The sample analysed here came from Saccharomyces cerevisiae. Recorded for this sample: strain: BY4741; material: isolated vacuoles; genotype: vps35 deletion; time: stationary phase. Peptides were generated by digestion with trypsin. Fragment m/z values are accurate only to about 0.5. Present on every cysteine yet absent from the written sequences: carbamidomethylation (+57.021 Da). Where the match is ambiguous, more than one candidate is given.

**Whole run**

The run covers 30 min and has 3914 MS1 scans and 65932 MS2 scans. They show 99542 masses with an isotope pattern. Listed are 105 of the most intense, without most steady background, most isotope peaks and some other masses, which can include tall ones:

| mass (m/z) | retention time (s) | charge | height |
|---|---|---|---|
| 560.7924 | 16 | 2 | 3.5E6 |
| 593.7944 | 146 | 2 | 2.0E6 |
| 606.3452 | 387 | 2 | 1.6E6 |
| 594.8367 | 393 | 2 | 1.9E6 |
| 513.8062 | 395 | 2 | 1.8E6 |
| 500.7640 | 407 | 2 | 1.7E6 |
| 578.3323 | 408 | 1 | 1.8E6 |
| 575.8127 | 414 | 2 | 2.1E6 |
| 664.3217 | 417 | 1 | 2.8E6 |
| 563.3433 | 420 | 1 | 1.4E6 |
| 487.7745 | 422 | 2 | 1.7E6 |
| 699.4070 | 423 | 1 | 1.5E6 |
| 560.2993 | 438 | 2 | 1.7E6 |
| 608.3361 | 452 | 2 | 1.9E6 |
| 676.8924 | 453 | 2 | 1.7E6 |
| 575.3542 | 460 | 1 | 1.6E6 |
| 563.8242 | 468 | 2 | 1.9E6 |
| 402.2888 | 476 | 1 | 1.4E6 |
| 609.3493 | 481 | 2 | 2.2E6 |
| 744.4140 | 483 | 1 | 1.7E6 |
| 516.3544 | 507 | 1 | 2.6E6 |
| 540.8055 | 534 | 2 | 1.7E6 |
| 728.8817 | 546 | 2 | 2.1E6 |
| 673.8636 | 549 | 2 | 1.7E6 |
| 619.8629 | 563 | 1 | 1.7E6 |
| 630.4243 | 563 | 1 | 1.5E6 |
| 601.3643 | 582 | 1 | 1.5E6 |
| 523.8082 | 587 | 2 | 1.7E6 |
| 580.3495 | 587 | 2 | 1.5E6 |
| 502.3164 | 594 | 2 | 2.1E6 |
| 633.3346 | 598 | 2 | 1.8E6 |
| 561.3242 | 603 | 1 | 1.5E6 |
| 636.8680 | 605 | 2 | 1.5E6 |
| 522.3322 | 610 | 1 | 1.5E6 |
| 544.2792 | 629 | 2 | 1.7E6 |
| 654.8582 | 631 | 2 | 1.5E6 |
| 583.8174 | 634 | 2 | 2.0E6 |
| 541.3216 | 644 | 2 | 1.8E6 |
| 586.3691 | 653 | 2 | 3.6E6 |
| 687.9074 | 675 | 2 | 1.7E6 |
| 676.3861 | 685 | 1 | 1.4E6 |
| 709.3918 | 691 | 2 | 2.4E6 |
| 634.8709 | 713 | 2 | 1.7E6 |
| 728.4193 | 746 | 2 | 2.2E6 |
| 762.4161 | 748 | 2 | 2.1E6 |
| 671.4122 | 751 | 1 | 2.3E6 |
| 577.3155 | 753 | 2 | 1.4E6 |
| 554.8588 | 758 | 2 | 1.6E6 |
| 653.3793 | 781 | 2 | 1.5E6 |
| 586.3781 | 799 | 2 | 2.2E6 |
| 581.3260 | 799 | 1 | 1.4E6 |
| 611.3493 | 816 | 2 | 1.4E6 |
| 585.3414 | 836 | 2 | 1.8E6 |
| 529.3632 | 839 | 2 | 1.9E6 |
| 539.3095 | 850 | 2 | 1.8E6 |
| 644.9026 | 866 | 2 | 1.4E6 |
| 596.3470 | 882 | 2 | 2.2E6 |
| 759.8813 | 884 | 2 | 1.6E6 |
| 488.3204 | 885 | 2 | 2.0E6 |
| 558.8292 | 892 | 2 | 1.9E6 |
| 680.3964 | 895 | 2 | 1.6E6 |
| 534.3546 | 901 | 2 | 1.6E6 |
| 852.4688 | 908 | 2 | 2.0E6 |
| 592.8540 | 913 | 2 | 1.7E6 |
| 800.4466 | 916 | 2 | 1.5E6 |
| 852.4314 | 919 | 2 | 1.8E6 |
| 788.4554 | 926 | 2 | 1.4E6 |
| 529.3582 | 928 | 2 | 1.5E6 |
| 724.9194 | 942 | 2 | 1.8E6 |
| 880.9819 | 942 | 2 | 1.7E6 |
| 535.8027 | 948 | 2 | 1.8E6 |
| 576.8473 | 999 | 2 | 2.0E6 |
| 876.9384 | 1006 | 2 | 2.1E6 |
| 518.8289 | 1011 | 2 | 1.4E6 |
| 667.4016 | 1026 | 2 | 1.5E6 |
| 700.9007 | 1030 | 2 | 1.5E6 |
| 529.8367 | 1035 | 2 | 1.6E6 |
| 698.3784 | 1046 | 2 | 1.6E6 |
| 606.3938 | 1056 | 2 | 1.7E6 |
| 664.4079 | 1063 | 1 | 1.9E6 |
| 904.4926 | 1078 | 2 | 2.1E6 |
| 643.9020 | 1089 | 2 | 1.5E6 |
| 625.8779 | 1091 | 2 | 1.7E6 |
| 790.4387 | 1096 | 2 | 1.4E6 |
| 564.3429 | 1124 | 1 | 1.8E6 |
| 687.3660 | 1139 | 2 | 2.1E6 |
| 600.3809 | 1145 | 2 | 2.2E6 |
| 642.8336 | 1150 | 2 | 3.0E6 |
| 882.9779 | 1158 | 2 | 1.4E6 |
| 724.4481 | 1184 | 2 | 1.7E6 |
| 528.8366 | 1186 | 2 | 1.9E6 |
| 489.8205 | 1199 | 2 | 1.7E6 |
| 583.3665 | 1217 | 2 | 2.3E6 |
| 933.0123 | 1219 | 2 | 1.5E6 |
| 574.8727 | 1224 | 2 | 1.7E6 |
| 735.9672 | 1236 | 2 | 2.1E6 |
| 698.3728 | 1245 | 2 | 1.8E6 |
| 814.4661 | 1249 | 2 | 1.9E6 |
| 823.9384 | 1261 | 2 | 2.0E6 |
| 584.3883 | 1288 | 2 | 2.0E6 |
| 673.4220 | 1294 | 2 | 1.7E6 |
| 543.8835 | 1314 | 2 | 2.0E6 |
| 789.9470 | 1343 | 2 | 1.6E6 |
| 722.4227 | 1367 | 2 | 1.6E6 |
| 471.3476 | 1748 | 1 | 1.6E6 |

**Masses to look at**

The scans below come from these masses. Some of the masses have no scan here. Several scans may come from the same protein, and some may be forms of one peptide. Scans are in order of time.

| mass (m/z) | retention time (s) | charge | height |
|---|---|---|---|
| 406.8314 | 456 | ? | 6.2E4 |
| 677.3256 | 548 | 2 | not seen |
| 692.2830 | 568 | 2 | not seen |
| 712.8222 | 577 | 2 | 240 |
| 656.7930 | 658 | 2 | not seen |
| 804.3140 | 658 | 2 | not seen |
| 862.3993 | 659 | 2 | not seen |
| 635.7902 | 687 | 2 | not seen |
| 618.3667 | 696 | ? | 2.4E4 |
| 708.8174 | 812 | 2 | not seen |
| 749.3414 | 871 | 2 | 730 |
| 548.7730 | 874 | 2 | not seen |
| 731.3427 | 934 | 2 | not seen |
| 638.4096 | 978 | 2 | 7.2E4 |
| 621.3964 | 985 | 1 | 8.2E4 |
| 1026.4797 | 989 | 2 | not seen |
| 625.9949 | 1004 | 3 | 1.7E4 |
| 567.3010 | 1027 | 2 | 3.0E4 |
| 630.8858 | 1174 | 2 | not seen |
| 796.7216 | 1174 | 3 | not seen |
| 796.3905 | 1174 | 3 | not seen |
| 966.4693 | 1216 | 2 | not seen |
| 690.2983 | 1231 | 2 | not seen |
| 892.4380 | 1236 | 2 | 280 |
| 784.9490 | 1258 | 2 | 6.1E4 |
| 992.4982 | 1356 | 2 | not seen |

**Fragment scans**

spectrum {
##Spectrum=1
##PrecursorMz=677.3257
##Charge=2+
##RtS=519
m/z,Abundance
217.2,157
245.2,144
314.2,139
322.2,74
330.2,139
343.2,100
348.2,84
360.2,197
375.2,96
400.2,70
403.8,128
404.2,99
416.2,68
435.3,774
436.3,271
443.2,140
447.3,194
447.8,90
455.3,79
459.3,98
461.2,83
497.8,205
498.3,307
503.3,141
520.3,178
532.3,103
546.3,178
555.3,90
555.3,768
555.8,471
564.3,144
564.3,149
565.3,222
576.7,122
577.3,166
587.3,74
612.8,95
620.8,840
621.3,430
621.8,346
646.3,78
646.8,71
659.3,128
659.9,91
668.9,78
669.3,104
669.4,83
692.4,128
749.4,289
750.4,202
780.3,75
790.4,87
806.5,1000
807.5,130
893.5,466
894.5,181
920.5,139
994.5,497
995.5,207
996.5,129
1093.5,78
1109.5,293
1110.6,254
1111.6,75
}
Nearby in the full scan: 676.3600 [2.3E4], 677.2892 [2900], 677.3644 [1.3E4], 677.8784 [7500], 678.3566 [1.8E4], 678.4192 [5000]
Plausible peptides:
#1 LMDTSGGKEPYR	firm, 99%
Peak assignments:
- y(3) +PYR, 435.3
- y(4) +E, 564.3
- y(5) +K, 692.4
- y(6) +G, 749.4
- y(6)^2, 375.2
- y(7) +G, 806.5
- y(7)^2, 403.8
- y(8) +S, 893.5
- y(8)^2, 447.3
- y(9) +T, 994.5
- y(9)^2, 497.8
- y(10) +D, 1109.5
- y(10)^2, 555.3
- y(11)^2 +M, 620.8
- b(2) +LM, 245.2
- b(3) +D, 360.2
- b(4) +T, 461.2
- b(8), 790.4
- b(4)-H2O, 443.2
- b(6)-H2O, 587.3
- a(2), 217.2
- a(5), 520.3
- a(6), 577.3
- y(4)-H2O or y(10)-H2O^2, 546.3
- y(3) isotope, 436.3
- y(7) isotope, 807.5
- y(8) isotope, 894.5
- y(9) isotope, 995.5
- y(10) isotope, 1110.6

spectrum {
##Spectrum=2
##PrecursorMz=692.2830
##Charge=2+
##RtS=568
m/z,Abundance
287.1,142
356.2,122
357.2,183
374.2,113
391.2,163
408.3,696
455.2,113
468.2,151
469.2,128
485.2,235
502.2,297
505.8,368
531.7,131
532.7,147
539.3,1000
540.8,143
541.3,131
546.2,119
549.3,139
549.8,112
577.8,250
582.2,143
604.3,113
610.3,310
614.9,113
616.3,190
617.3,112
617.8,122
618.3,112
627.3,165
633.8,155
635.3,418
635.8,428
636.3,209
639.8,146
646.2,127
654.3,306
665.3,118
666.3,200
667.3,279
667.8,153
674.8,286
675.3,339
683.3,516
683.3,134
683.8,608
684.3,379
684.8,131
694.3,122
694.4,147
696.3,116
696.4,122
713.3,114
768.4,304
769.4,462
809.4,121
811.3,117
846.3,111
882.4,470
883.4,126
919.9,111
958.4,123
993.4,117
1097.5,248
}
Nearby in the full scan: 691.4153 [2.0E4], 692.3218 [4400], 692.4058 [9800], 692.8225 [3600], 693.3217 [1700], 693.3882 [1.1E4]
Plausible peptides:
#1 NN(+0.98)GSQNNDMNFK	good, 90%
#2 N(+0.98)NGSQNNDMNFK	speculative, 5%
Peak assignments for the first candidate:
- y(3) +NFK, 408.3
- y(4) +M, 539.3
- y(5) +D, 654.3
- y(6) +N, 768.4
- y(7) +N, 882.4
- y(8)^2 +Q, 505.8
- y(9) +S, 1097.5
- y(9)^2, 549.3
- y(10)^2 +G, 577.8
- y(11)^2 +N(+0.98), 635.3
- b(3) +NN(+0.98)G, 287.1
- b(4) +S, 374.2
- b(5) +Q, 502.2
- b(6) +N, 616.3
- y(3)-NH3, 391.2
- y(8)-NH3, 993.4
- b(4)-H2O, 356.2
- b(4)-NH3, 357.2
- b(5)-NH3, 485.2
- b(7)-NH3, 713.3
- b(9)-H2O, 958.4
- parent-H2O^2, 683.3
- y(7) isotope, 883.4

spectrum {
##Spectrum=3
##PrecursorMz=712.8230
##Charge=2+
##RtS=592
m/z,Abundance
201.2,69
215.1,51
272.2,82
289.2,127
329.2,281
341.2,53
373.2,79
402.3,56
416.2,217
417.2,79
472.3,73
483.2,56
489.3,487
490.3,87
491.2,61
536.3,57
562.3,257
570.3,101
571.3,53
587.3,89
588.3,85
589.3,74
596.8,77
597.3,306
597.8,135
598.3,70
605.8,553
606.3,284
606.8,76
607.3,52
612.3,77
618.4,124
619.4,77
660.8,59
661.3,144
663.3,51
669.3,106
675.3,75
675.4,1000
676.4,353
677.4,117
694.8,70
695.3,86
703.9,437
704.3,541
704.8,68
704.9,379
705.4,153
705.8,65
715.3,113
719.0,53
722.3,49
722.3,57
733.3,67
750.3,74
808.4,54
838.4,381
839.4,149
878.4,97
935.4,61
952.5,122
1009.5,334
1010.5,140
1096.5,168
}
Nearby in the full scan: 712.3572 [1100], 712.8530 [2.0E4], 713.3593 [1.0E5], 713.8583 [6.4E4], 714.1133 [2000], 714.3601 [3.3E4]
Plausible peptides:
#1 DVNSGNYGESLNR	firm, 99%
Peak assignments:
- y(2) +NR, 289.2
- y(3) +L, 402.3
- y(4) +S, 489.3
- y(5) +E, 618.4
- y(6) +G, 675.4
- y(7) +Y, 838.4
- y(8) +N, 952.5
- y(9) +G, 1009.5
- y(10) +S, 1096.5
- y(11)^2 +N, 605.8
- b(2) +DV, 215.1
- b(3) +N, 329.2
- b(4) +S, 416.2
- b(6) +GN, 587.3
- b(7) +Y, 750.3
- y(2)-NH3, 272.2
- y(4)-NH3, 472.3
- y(8)-NH3, 935.4
- b(6)-NH3, 570.3
- b(7)-NH3, 733.3
- a(7), 722.3
- parent-H2O^2, 703.9
- b(4) isotope, 417.2
- y(4) isotope, 490.3
- y(6) isotope, 676.4
- y(7) isotope, 839.4
- y(9) isotope, 1010.5

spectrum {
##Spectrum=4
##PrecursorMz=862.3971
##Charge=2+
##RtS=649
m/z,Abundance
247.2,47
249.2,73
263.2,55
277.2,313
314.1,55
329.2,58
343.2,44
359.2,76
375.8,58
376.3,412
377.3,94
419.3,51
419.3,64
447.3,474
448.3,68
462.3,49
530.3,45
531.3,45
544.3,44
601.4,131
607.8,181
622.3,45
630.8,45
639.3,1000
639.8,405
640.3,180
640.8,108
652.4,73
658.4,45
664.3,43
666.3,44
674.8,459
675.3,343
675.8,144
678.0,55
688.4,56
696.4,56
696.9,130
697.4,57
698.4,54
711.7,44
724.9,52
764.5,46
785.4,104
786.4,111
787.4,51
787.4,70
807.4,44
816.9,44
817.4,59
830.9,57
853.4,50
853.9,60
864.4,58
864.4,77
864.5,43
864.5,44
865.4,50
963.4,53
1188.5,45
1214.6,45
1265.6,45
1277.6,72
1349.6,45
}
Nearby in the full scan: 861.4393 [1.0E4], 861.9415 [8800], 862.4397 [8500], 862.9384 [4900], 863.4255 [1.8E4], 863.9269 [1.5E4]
Plausible peptides: no confident match

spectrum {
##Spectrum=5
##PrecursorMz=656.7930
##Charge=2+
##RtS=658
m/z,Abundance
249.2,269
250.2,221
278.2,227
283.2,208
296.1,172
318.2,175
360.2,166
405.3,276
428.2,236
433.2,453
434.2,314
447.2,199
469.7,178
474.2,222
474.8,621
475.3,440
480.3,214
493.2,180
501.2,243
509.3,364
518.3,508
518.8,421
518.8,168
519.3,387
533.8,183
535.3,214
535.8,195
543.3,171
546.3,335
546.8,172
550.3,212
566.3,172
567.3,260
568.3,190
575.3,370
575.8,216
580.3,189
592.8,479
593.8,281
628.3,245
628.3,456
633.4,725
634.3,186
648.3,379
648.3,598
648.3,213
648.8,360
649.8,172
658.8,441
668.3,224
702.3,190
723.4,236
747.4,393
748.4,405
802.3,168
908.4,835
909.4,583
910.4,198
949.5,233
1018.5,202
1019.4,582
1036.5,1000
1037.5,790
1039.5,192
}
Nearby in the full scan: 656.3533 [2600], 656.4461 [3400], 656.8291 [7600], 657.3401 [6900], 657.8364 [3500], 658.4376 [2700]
Plausible peptides:
#1 YLQCN(+0.98)SLDGNK	good, 95%
Peak assignments:
- y(3) +GNK, 318.2
- y(4) +D, 433.2
- y(5) +L, 546.3
- y(6) +S, 633.4
- y(7) +N(+0.98), 748.4
- y(8) +C, 908.4
- y(9) +Q, 1036.5
- y(9)^2, 518.8
- y(10)^2 +L, 575.3
- b(3) +YLQ, 405.3
- y(9)-H2O, 1018.5
- a(2), 249.2
- y(6) isotope, 634.3
- y(8) isotope, 909.4
- y(9) isotope, 1037.5

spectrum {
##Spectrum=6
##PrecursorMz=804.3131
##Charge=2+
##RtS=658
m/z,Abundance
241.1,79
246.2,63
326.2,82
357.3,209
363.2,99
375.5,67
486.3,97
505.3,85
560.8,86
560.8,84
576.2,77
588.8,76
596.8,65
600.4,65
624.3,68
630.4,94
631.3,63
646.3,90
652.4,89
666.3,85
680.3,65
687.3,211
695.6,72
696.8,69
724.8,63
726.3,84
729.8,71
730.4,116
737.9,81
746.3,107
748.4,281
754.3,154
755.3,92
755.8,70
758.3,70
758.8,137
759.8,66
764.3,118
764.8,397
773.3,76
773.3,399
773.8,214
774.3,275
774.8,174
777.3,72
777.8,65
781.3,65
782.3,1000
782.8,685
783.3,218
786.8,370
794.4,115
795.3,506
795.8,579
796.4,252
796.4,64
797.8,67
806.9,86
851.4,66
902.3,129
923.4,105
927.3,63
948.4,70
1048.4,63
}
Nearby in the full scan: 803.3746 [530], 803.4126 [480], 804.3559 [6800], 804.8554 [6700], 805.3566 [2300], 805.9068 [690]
Plausible peptides: unidentified

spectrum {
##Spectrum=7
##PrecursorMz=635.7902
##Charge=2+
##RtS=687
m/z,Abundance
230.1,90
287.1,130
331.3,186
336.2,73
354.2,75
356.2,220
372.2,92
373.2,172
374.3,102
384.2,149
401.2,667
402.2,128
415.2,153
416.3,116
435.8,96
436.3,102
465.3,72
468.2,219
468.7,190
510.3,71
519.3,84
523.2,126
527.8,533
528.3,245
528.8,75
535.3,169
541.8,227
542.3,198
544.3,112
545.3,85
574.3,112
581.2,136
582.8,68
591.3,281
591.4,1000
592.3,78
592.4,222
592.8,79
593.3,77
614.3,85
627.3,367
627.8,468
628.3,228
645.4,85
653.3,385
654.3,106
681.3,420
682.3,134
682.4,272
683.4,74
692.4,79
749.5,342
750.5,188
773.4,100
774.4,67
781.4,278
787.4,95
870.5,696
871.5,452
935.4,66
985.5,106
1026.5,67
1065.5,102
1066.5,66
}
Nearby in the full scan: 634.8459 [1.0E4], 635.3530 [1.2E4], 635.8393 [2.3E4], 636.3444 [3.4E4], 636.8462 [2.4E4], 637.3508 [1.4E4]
Plausible peptides:
#1 NDGNPQTHAFVA	firm, 99%
Peak assignments:
- y(3) +FVA, 336.2
- y(5) +HA, 544.3
- y(6) +T, 645.4
- y(7) +Q, 773.4
- y(8) +P, 870.5
- y(8)^2, 435.8
- b(2) +ND, 230.1
- b(3) +G, 287.1
- b(4) +N, 401.2
- b(9), 935.4
- b(11)^2 +FV, 591.4
- b(4)-NH3, 384.2
- b(10)-NH3, 1065.5
- a(4), 373.2
- b(4) isotope, 402.2
- y(8) isotope, 871.5
- b(10)-NH3 isotope, 1066.5

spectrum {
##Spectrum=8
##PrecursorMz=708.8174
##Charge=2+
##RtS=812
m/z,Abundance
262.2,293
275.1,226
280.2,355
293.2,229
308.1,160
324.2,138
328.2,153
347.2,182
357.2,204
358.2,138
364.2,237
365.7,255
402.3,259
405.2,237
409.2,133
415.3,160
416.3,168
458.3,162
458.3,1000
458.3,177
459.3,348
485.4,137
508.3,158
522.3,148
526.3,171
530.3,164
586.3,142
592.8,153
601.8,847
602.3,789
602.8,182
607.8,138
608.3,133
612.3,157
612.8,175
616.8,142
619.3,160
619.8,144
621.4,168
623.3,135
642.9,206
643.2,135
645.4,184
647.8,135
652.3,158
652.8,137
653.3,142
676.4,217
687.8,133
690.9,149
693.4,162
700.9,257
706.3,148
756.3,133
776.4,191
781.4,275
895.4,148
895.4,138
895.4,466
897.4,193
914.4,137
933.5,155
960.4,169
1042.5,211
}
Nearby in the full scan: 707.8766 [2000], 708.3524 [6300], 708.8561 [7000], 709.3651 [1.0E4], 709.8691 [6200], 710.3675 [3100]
Plausible peptides:
#1 ITCFNCYPVDK	firm, 99%
Peak assignments:
- y(2) +DK, 262.2
- y(4) +PV, 458.3
- y(5) +Y, 621.4
- y(6) +C, 781.4
- y(7) +N, 895.4
- y(8) +F, 1042.5
- y(9)^2 +C, 601.8
- y(10)^2 +T, 652.3
- b(4), 522.3
- b(3)-H2O, 357.2
- b(5)-NH3, 619.3
- a(3), 347.2

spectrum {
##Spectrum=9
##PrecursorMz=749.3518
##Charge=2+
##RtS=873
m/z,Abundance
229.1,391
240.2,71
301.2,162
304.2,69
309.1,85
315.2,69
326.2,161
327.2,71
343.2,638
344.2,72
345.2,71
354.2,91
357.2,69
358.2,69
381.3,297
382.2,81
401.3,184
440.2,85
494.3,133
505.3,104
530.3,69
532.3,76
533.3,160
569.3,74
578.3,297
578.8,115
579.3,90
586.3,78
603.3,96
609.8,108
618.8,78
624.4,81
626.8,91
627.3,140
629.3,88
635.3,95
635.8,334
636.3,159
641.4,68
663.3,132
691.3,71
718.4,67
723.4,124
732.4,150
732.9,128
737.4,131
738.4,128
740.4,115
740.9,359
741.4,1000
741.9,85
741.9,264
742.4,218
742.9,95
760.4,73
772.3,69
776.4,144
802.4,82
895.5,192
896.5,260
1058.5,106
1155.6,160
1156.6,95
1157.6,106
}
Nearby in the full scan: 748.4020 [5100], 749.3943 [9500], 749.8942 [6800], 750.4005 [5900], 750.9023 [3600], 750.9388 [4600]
Plausible peptides:
#1 NNNPYGTNELFSK	firm, 99%
Peak assignments:
- y(3) +FSK, 381.3
- y(4) +L, 494.3
- y(6) +NE, 737.4
- y(8) +GT, 895.5
- y(9) +Y, 1058.5
- y(10) +P, 1155.6
- y(10)^2, 578.3
- y(11)^2 +N, 635.3
- b(2) +NN, 229.1
- b(3) +N, 343.2
- b(4) +P, 440.2
- b(5) +Y, 603.3
- y(10)-H2O^2, 569.3
- b(3)-NH3, 326.2
- b(5)-NH3, 586.3
- a(3), 315.2
- parent-H2O^2, 740.4
- y(3) isotope, 382.2
- y(10) isotope, 1156.6

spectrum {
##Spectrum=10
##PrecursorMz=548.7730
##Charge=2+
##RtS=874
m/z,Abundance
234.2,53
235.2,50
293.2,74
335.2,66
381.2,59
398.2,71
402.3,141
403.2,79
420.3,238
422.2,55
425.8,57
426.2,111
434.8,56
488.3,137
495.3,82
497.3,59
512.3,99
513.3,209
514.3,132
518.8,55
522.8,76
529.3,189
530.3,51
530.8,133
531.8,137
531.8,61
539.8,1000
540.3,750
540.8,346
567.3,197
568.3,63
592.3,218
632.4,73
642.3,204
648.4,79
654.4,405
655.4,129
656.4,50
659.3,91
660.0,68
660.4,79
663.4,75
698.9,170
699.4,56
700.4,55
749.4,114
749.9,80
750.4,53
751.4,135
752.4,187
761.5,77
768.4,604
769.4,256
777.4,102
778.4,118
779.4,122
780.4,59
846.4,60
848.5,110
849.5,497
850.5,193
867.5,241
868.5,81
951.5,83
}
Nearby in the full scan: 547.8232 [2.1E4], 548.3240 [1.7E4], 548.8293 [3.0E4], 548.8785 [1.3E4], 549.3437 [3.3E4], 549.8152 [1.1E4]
Plausible peptides:
#1 QTVNSFWSK	firm, 99%
Peak assignments:
- y(2) +SK, 234.2
- y(3) +W, 420.3
- y(4) +F, 567.3
- y(5) +S, 654.4
- y(6) +N, 768.4
- y(7) +V, 867.5
- b(5), 530.3
- y(3)-H2O, 402.3
- y(6)-NH3, 751.4
- y(8)-NH3, 951.5
- b(4)-NH3, 426.2
- b(5)-H2O, 512.3
- b(5)-NH3, 513.3
- b(6)-H2O, 659.3
- b(7)-NH3, 846.4
- parent-H2O^2, 539.8
- y(4) isotope, 568.3
- y(5) isotope, 655.4
- y(6) isotope, 769.4
- y(7) isotope, 868.5

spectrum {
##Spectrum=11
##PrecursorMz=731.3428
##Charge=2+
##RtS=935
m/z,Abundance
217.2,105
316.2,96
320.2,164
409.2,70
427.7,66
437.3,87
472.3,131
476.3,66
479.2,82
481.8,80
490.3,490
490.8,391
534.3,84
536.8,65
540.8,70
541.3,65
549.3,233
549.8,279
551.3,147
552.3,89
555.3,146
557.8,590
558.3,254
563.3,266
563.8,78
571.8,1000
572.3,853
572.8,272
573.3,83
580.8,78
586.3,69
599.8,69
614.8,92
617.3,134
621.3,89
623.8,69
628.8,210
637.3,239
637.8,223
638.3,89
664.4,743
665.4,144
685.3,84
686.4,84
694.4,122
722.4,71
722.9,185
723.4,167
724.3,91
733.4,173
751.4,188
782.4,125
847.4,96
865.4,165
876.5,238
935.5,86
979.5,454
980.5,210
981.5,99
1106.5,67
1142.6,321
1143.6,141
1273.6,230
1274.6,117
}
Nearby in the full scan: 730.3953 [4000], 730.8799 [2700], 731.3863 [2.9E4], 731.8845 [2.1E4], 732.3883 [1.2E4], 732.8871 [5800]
Plausible peptides:
#1 GHLENISNNYMIG	firm, 99%
Peak assignments:
- y(3) +MIG, 320.2
- b(4), 437.3
- b(5) +N, 551.3
- b(6) +I, 664.4
- b(7) +S, 751.4
- b(8) +N, 865.4
- b(9) +N, 979.5
- b(9)^2, 490.3
- b(10) +Y, 1142.6
- b(10)^2, 571.8
- b(11) +M, 1273.6
- b(11)^2, 637.3
- b(5)-NH3, 534.3
- b(7)-H2O, 733.4
- b(8)-H2O, 847.4
- a(4), 409.2
- parent-H2O^2, 722.4
- b(6) isotope, 665.4
- b(9) isotope, 980.5
- b(10) isotope, 1143.6
- b(11) isotope, 1274.6

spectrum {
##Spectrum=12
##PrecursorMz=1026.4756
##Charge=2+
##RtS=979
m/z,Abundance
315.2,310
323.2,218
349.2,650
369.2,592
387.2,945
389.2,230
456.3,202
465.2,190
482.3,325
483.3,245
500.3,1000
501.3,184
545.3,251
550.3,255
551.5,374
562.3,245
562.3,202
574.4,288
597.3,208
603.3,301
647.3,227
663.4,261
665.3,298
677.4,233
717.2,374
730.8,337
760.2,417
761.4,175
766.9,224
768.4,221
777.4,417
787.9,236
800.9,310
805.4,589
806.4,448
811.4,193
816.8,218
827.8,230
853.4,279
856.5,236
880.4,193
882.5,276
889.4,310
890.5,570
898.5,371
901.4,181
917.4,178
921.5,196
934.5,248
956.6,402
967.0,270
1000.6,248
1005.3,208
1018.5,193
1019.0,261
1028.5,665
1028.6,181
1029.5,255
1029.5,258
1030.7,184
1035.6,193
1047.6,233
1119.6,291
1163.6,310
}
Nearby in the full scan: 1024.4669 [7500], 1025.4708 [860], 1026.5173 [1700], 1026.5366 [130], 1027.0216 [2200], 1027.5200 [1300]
Plausible peptides:
#1 EQEIYNIDLEENNVSSR	firm, 99%
Peak assignments:
- y(3) +SSR, 349.2
- y(5) +NV, 562.3
- y(7) +EN, 805.4
- y(8) +E, 934.5
- y(9) +L, 1047.6
- b(3) +EQE, 387.2
- b(4) +I, 500.3
- b(5) +Y, 663.4
- b(6) +N, 777.4
- b(7) +I, 890.5
- y(5)-NH3, 545.3
- y(8)-NH3, 917.4
- b(3)-H2O, 369.2
- b(4)-H2O, 482.3
- b(4) isotope, 501.3

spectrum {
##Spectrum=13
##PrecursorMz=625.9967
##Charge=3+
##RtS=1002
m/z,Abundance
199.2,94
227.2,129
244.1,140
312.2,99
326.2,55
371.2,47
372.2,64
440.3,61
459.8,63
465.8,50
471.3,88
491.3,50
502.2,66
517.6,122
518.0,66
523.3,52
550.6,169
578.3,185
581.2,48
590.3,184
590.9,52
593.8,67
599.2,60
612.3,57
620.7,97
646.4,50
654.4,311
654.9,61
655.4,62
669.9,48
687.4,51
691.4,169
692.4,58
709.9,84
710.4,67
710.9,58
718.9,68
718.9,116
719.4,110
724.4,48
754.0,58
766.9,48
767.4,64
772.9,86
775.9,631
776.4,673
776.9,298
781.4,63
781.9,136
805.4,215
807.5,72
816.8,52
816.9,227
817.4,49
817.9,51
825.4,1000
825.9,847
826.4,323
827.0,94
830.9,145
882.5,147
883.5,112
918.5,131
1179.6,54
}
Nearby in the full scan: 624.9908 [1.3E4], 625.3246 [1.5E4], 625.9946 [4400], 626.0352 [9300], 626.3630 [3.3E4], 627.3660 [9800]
Plausible peptides:
#1 LIVNEQNFLNIEHHR	firm, 99%
Peak assignments:
- y(2) +HR, 312.2
- y(4) +EH, 578.3
- y(5) +I, 691.4
- y(6) +N, 805.4
- y(7) +L, 918.5
- y(7)^2, 459.8
- y(9) +NF, 1179.6
- y(9)^2, 590.3
- y(10)^2 +Q, 654.4
- y(11)^2 +E, 718.9
- y(12)^2 +N, 775.9
- y(12)^3, 517.6
- y(13)^2 +V, 825.4
- y(13)^3, 550.6
- b(2) +LI, 227.2
- b(3) +V, 326.2
- b(4) +N, 440.3
- y(11)-H2O^2, 709.9
- y(12)-H2O^2, 766.9
- a(2), 199.2
- y(5) isotope, 692.4

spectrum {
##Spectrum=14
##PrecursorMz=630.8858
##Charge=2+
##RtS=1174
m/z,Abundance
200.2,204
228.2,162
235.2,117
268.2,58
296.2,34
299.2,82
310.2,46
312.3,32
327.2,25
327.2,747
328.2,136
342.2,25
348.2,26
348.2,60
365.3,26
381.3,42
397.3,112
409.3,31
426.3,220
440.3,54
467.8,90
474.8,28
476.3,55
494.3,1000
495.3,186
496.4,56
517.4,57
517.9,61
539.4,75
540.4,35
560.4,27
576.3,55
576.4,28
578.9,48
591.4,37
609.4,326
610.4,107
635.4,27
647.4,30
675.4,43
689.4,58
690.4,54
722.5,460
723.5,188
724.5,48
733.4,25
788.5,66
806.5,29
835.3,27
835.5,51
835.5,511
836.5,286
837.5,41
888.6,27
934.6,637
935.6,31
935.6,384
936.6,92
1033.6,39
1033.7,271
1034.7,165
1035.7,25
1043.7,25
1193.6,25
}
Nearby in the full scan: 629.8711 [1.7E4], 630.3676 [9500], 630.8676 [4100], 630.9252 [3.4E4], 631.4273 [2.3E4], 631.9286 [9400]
Plausible peptides:
#1 NLVVLIDPHLK	firm, 99%
Peak assignments:
- y(3) +HLK, 397.3
- y(4) +P, 494.3
- y(5) +D, 609.4
- y(6) +I, 722.5
- y(7) +L, 835.5
- y(8) +V, 934.6
- y(8)^2, 467.8
- y(9) +V, 1033.7
- y(9)^2, 517.4
- b(2) +NL, 228.2
- b(3) +V, 327.2
- b(4) +V, 426.3
- b(5) +L, 539.4
- y(4)-H2O, 476.3
- y(5)-H2O, 591.4
- b(3)-NH3, 310.2
- b(4)-NH3, 409.3
- b(6)-NH3, 635.4
- a(2), 200.2
- a(3), 299.2
- y(4) isotope, 495.3
- b(5) isotope, 540.4
- y(5) isotope, 610.4
- y(6) isotope, 723.5
- y(7) isotope, 836.5
- y(8) isotope, 935.6
- y(9) isotope, 1034.7

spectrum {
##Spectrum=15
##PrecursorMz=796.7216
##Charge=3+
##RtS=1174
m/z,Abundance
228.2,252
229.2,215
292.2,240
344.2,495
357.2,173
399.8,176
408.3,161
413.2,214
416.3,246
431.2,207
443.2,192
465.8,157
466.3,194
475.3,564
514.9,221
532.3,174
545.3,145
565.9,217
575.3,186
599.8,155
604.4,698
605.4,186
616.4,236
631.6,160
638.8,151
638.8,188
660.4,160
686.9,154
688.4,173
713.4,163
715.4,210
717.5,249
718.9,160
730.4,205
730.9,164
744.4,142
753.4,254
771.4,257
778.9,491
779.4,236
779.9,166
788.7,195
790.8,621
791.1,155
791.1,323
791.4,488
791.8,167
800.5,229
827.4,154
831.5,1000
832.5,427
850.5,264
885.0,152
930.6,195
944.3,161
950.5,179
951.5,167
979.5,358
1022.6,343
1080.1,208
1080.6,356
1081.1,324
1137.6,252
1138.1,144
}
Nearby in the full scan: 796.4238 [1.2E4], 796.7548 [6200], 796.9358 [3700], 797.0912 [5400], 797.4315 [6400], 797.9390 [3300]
Plausible peptides:
#1 LDDSGSLTYKDDFVNLESQLK picked at isotope +1	fair, 75%
#2 LDDSGSLTYKDDFVN(+0.98)LESQLK	speculative, 5%
Peak assignments for the first candidate:
- y(4), 475.3
- y(5) +E, 604.4
- y(6) +L, 717.5
- y(7) +N, 831.5
- y(7)^2, 416.3
- y(8) +V, 930.6
- y(8)^2, 465.8
- y(14)^2, 850.5
- y(16)^2 +SL, 950.5
- y(18)^2 +SG, 1022.6
- y(19)^2 +D, 1080.1
- y(20)^2 +D, 1137.6
- b(3) +LDD, 344.2
- b(4) +S, 431.2
- b(6) +GS, 575.3
- b(7) +L, 688.4
- b(10) +TYK, 1080.6
- b(14)^2, 778.9
- b(4)-H2O, 413.2
- b(8)-H2O, 771.4
- a(7), 660.4
- parent-H2O^3, 790.8
- y(5) isotope, 605.4
- y(7) isotope, 832.5

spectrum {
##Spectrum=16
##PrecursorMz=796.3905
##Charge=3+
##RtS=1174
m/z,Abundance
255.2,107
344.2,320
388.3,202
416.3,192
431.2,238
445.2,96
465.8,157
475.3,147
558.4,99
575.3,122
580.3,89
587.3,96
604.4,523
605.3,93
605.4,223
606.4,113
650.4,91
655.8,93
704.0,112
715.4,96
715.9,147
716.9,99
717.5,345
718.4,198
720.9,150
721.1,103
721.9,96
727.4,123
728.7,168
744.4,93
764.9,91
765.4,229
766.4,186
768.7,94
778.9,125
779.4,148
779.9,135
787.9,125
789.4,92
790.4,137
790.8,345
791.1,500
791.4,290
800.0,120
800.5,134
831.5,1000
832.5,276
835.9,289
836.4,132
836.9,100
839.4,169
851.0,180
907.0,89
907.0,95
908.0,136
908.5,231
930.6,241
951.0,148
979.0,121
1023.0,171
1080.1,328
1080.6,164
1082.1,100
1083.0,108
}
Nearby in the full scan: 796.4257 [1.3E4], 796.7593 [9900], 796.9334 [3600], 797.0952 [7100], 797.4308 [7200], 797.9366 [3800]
Plausible peptides:
#1 LDDSGSLTYKDDFVNLESQLK	firm, 99%
Peak assignments:
- y(3) +QLK, 388.3
- y(4) +S, 475.3
- y(5) +E, 604.4
- y(6) +L, 717.5
- y(7) +N, 831.5
- y(7)^2, 416.3
- y(8) +V, 930.6
- y(8)^2, 465.8
- y(13)^2, 800.0
- y(15)^2 +LT, 907.0
- y(17)^2 +GS, 979.0
- y(19)^2 +DS, 1080.1
- b(3) +LDD, 344.2
- b(4) +S, 431.2
- b(6) +GS, 575.3
- b(8) +LT, 789.4
- b(10) +YK, 1080.6
- b(12)^2 +DD, 655.8
- b(14)^2 +FV, 778.9
- b(15)^2 +N, 835.9
- y(5)-NH3, 587.3
- parent-H2O^3, 790.8
- y(5) isotope, 605.3
- y(7) isotope, 832.5

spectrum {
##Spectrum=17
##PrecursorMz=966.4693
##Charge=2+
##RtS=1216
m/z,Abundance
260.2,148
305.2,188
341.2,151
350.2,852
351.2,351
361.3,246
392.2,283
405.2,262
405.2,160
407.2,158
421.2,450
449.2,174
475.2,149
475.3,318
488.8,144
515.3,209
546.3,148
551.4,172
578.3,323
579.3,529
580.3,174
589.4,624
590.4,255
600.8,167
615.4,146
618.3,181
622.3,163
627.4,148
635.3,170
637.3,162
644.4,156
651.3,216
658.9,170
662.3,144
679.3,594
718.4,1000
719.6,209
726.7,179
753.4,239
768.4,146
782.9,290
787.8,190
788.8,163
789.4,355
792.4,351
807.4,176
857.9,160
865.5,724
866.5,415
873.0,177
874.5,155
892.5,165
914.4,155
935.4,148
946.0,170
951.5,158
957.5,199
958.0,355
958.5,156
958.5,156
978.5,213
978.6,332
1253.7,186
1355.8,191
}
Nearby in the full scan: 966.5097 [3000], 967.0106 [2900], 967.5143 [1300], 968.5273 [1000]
Plausible peptides:
#1 GEYVETQFIFENNTLK	firm, 99%
Peak assignments:
- y(2) +LK, 260.2
- y(3) +T, 361.3
- y(4) +N, 475.3
- y(5) +N, 589.4
- y(6) +E, 718.4
- y(7) +F, 865.5
- y(8) +I, 978.6
- y(10) +QF, 1253.7
- y(10)^2, 627.4
- b(3) +GEY, 350.2
- b(4) +V, 449.2
- b(5) +E, 578.3
- b(6) +T, 679.3
- b(7) +Q, 807.4
- b(7)-H2O, 789.4
- a(4), 421.2
- a(6), 651.3
- parent-H2O^2, 957.5
- y(5) isotope, 590.4
- y(7) isotope, 866.5

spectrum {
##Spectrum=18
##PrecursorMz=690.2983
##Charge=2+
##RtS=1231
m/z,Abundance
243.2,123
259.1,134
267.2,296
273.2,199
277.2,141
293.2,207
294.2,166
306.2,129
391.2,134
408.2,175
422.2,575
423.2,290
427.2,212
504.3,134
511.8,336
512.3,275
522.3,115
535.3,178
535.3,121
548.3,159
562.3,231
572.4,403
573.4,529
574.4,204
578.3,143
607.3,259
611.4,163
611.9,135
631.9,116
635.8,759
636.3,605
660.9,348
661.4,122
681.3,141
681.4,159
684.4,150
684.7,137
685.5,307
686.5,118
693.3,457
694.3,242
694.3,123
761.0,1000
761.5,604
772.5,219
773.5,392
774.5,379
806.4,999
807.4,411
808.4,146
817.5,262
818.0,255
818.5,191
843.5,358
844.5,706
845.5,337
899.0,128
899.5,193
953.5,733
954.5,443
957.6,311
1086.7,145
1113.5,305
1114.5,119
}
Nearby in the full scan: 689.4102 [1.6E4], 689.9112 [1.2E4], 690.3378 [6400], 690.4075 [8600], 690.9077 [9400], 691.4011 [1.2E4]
Plausible peptides:
#1 RYEEDLFCTF	firm, 99%
Peak assignments:
- y(2) +TF, 267.2
- y(3) +C, 427.2
- b(4), 578.3
- b(5) +D, 693.3
- b(6) +L, 806.4
- b(7) +F, 953.5
- b(8) +C, 1113.5
- parent-H2O^2, 681.4
- b(5) isotope, 694.3
- b(6) isotope, 807.4
- b(7) isotope, 954.5
- b(8) isotope, 1114.5

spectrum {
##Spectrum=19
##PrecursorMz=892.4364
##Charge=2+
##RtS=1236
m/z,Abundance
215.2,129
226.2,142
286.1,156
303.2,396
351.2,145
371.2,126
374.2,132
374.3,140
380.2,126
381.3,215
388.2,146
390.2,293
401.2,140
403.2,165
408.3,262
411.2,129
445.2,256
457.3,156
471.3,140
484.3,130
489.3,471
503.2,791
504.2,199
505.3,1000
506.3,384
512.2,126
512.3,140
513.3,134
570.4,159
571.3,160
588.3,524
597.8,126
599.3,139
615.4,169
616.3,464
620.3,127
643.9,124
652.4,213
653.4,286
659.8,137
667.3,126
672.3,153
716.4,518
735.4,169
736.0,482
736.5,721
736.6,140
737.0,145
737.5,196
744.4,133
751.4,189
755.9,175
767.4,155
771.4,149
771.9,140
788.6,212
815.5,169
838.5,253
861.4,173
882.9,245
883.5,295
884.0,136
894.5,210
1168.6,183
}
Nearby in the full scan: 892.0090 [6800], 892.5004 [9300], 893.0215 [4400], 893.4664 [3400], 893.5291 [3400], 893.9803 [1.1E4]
Plausible peptides:
#1 NMGAEIGATTSVFPFNK	firm, 99%
Peak assignments:
- y(3) +FNK, 408.3
- y(4) +P, 505.3
- y(5) +F, 652.4
- y(6) +V, 751.4
- y(7) +S, 838.5
- y(11), 1168.6
- b(3) +NMG, 303.2
- b(4) +A, 374.3
- b(5) +E, 503.2
- b(6) +I, 616.3
- b(8) +GA, 744.4
- y(3)-H2O, 390.2
- b(3)-NH3, 286.1
- b(6)-NH3, 599.3
- a(6), 588.3
- parent-H2O^2, 883.5
- b(5) isotope, 504.2
- y(4) isotope, 506.3

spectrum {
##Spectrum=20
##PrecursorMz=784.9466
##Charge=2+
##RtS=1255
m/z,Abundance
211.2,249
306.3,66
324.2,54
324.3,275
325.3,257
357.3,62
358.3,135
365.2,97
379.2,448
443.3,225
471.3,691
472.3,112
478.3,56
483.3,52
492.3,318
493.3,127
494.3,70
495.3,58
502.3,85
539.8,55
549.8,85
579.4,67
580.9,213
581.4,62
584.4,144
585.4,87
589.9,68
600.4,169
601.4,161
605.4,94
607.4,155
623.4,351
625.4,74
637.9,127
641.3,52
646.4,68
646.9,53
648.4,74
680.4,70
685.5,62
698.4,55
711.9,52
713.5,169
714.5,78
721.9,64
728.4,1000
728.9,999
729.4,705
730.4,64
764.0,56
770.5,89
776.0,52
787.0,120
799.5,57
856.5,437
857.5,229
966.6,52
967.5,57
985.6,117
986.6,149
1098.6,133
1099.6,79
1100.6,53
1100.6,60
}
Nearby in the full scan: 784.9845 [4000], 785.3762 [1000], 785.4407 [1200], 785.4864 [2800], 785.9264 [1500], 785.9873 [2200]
Plausible peptides:
#1 IPLFIEGGHIITMK	firm, 99%
Peak assignments:
- y(3) +TMK, 379.2
- y(4) +I, 492.3
- y(5) +I, 605.4
- y(8) +GGH, 856.5
- y(9) +E, 985.6
- y(10) +I, 1098.6
- y(10)^2, 549.8
- y(11)^2 +F, 623.4
- y(13)^2 +PL, 728.4
- b(2) +IP, 211.2
- b(3) +L, 324.3
- b(4) +F, 471.3
- b(5) +I, 584.4
- b(6) +E, 713.5
- b(7) +G, 770.5
- y(9)-H2O, 967.5
- b(3)-H2O, 306.3
- a(4), 443.3
- a(6), 685.5
- parent-H2O^2, 776.0
- b(4) isotope, 472.3
- b(6) isotope, 714.5
- y(8) isotope, 857.5
- y(10) isotope, 1099.6

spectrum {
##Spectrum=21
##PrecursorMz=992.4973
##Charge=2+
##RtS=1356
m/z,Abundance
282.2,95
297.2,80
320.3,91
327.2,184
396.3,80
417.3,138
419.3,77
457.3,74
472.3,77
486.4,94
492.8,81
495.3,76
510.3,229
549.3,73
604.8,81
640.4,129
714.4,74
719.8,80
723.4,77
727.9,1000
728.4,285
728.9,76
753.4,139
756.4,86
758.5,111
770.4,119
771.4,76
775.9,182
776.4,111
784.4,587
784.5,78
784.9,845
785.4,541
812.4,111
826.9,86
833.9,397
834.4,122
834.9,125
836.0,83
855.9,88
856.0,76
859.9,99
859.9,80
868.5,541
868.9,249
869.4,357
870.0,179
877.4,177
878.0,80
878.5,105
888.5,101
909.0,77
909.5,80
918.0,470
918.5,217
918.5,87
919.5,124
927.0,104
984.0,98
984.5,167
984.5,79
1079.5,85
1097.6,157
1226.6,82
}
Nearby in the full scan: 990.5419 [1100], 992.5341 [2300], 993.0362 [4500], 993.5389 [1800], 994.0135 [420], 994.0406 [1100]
Plausible peptides:
#1 HLSETADETLENNIVSVL	good, 85%
Peak assignments:
- y(4), 417.3
- y(7) +NNI, 758.5
- b(9), 984.5
- b(10) +L, 1097.6
- b(10)^2, 549.3
- b(11) +E, 1226.6
- b(13)^2 +NN, 727.9
- b(14)^2 +I, 784.4
- b(15)^2 +V, 833.9
- b(3)-H2O, 320.3
- b(10)-H2O, 1079.5

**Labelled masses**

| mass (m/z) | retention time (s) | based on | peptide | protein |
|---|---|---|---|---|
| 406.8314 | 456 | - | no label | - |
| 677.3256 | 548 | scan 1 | LMDTSGGKEPYR | ROT2 |
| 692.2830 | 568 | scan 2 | NN(+0.98)GSQNNDMNFK (site uncertain) | NUP116 |
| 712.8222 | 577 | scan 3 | DVNSGNYGESLNR | GAS3 |
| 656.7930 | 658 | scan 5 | YLQCN(+0.98)SLDGNK | GAS3 |
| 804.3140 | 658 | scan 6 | no label | - |
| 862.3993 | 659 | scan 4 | no label | - |
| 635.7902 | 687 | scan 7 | NDGNPQTHAFVA | ACO1 |
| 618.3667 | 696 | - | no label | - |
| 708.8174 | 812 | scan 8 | ITCFNCYPVDK | NUP116 |
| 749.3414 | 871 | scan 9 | NNNPYGTNELFSK | NUP116 |
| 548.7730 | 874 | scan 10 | QTVNSFWSK | ROT2 |
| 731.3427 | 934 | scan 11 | GHLENISNNYMIG | ACO1 |
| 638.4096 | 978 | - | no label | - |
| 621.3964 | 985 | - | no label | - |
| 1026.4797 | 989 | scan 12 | EQEIYNIDLEENNVSSR | DIP5 |
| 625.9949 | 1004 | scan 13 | LIVNEQNFLNIEHHR | ROT2 |
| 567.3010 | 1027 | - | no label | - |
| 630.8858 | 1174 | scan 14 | NLVVLIDPHLK | ROT2 |
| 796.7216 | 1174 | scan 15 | LDDSGSLTYKDDFVNLESQLK picked at isotope +1 (uncertain) | GAS3 |
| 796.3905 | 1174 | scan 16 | LDDSGSLTYKDDFVNLESQLK | GAS3 |
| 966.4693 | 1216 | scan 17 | GEYVETQFIFENNTLK | ROT2 |
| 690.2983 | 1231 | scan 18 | RYEEDLFCTF | IES2 |
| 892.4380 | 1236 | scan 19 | NMGAEIGATTSVFPFNK | ACO1 |
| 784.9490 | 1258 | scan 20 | IPLFIEGGHIITMK | ROT2 |
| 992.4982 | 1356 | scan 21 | HLSETADETLENNIVSVL | RPN11 |

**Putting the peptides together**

- Scans 1, 10, 13, 14, 17 and 20: 6 peptides of Glucosidase 2 subunit alpha (ROT2, P38138). These scans cover residues 156-164, 207-221, 283-294, 458-468, 799-812 and 856-871 of its 954 residues.
- Scans 2, 8 and 9: 3 peptides of Nucleoporin NUP116/NSP116 (NUP116, Q02630). These scans cover residues 741-753, 872-883 and 1053-1063 of its 1113 residues.
- Scans 3, 5, 15 and 16: 3 peptides of Probable 1,3-beta-glucanosyltransferase GAS3 (GAS3, Q03655). These scans cover residues 121-133, 223-233 and 329-349 of its 524 residues.
- Scans 7, 11 and 19: 3 peptides of Aconitate hydratase, mitochondrial (ACO1, P19414). These scans cover residues 281-297, 477-488 and 605-617 of its 778 residues.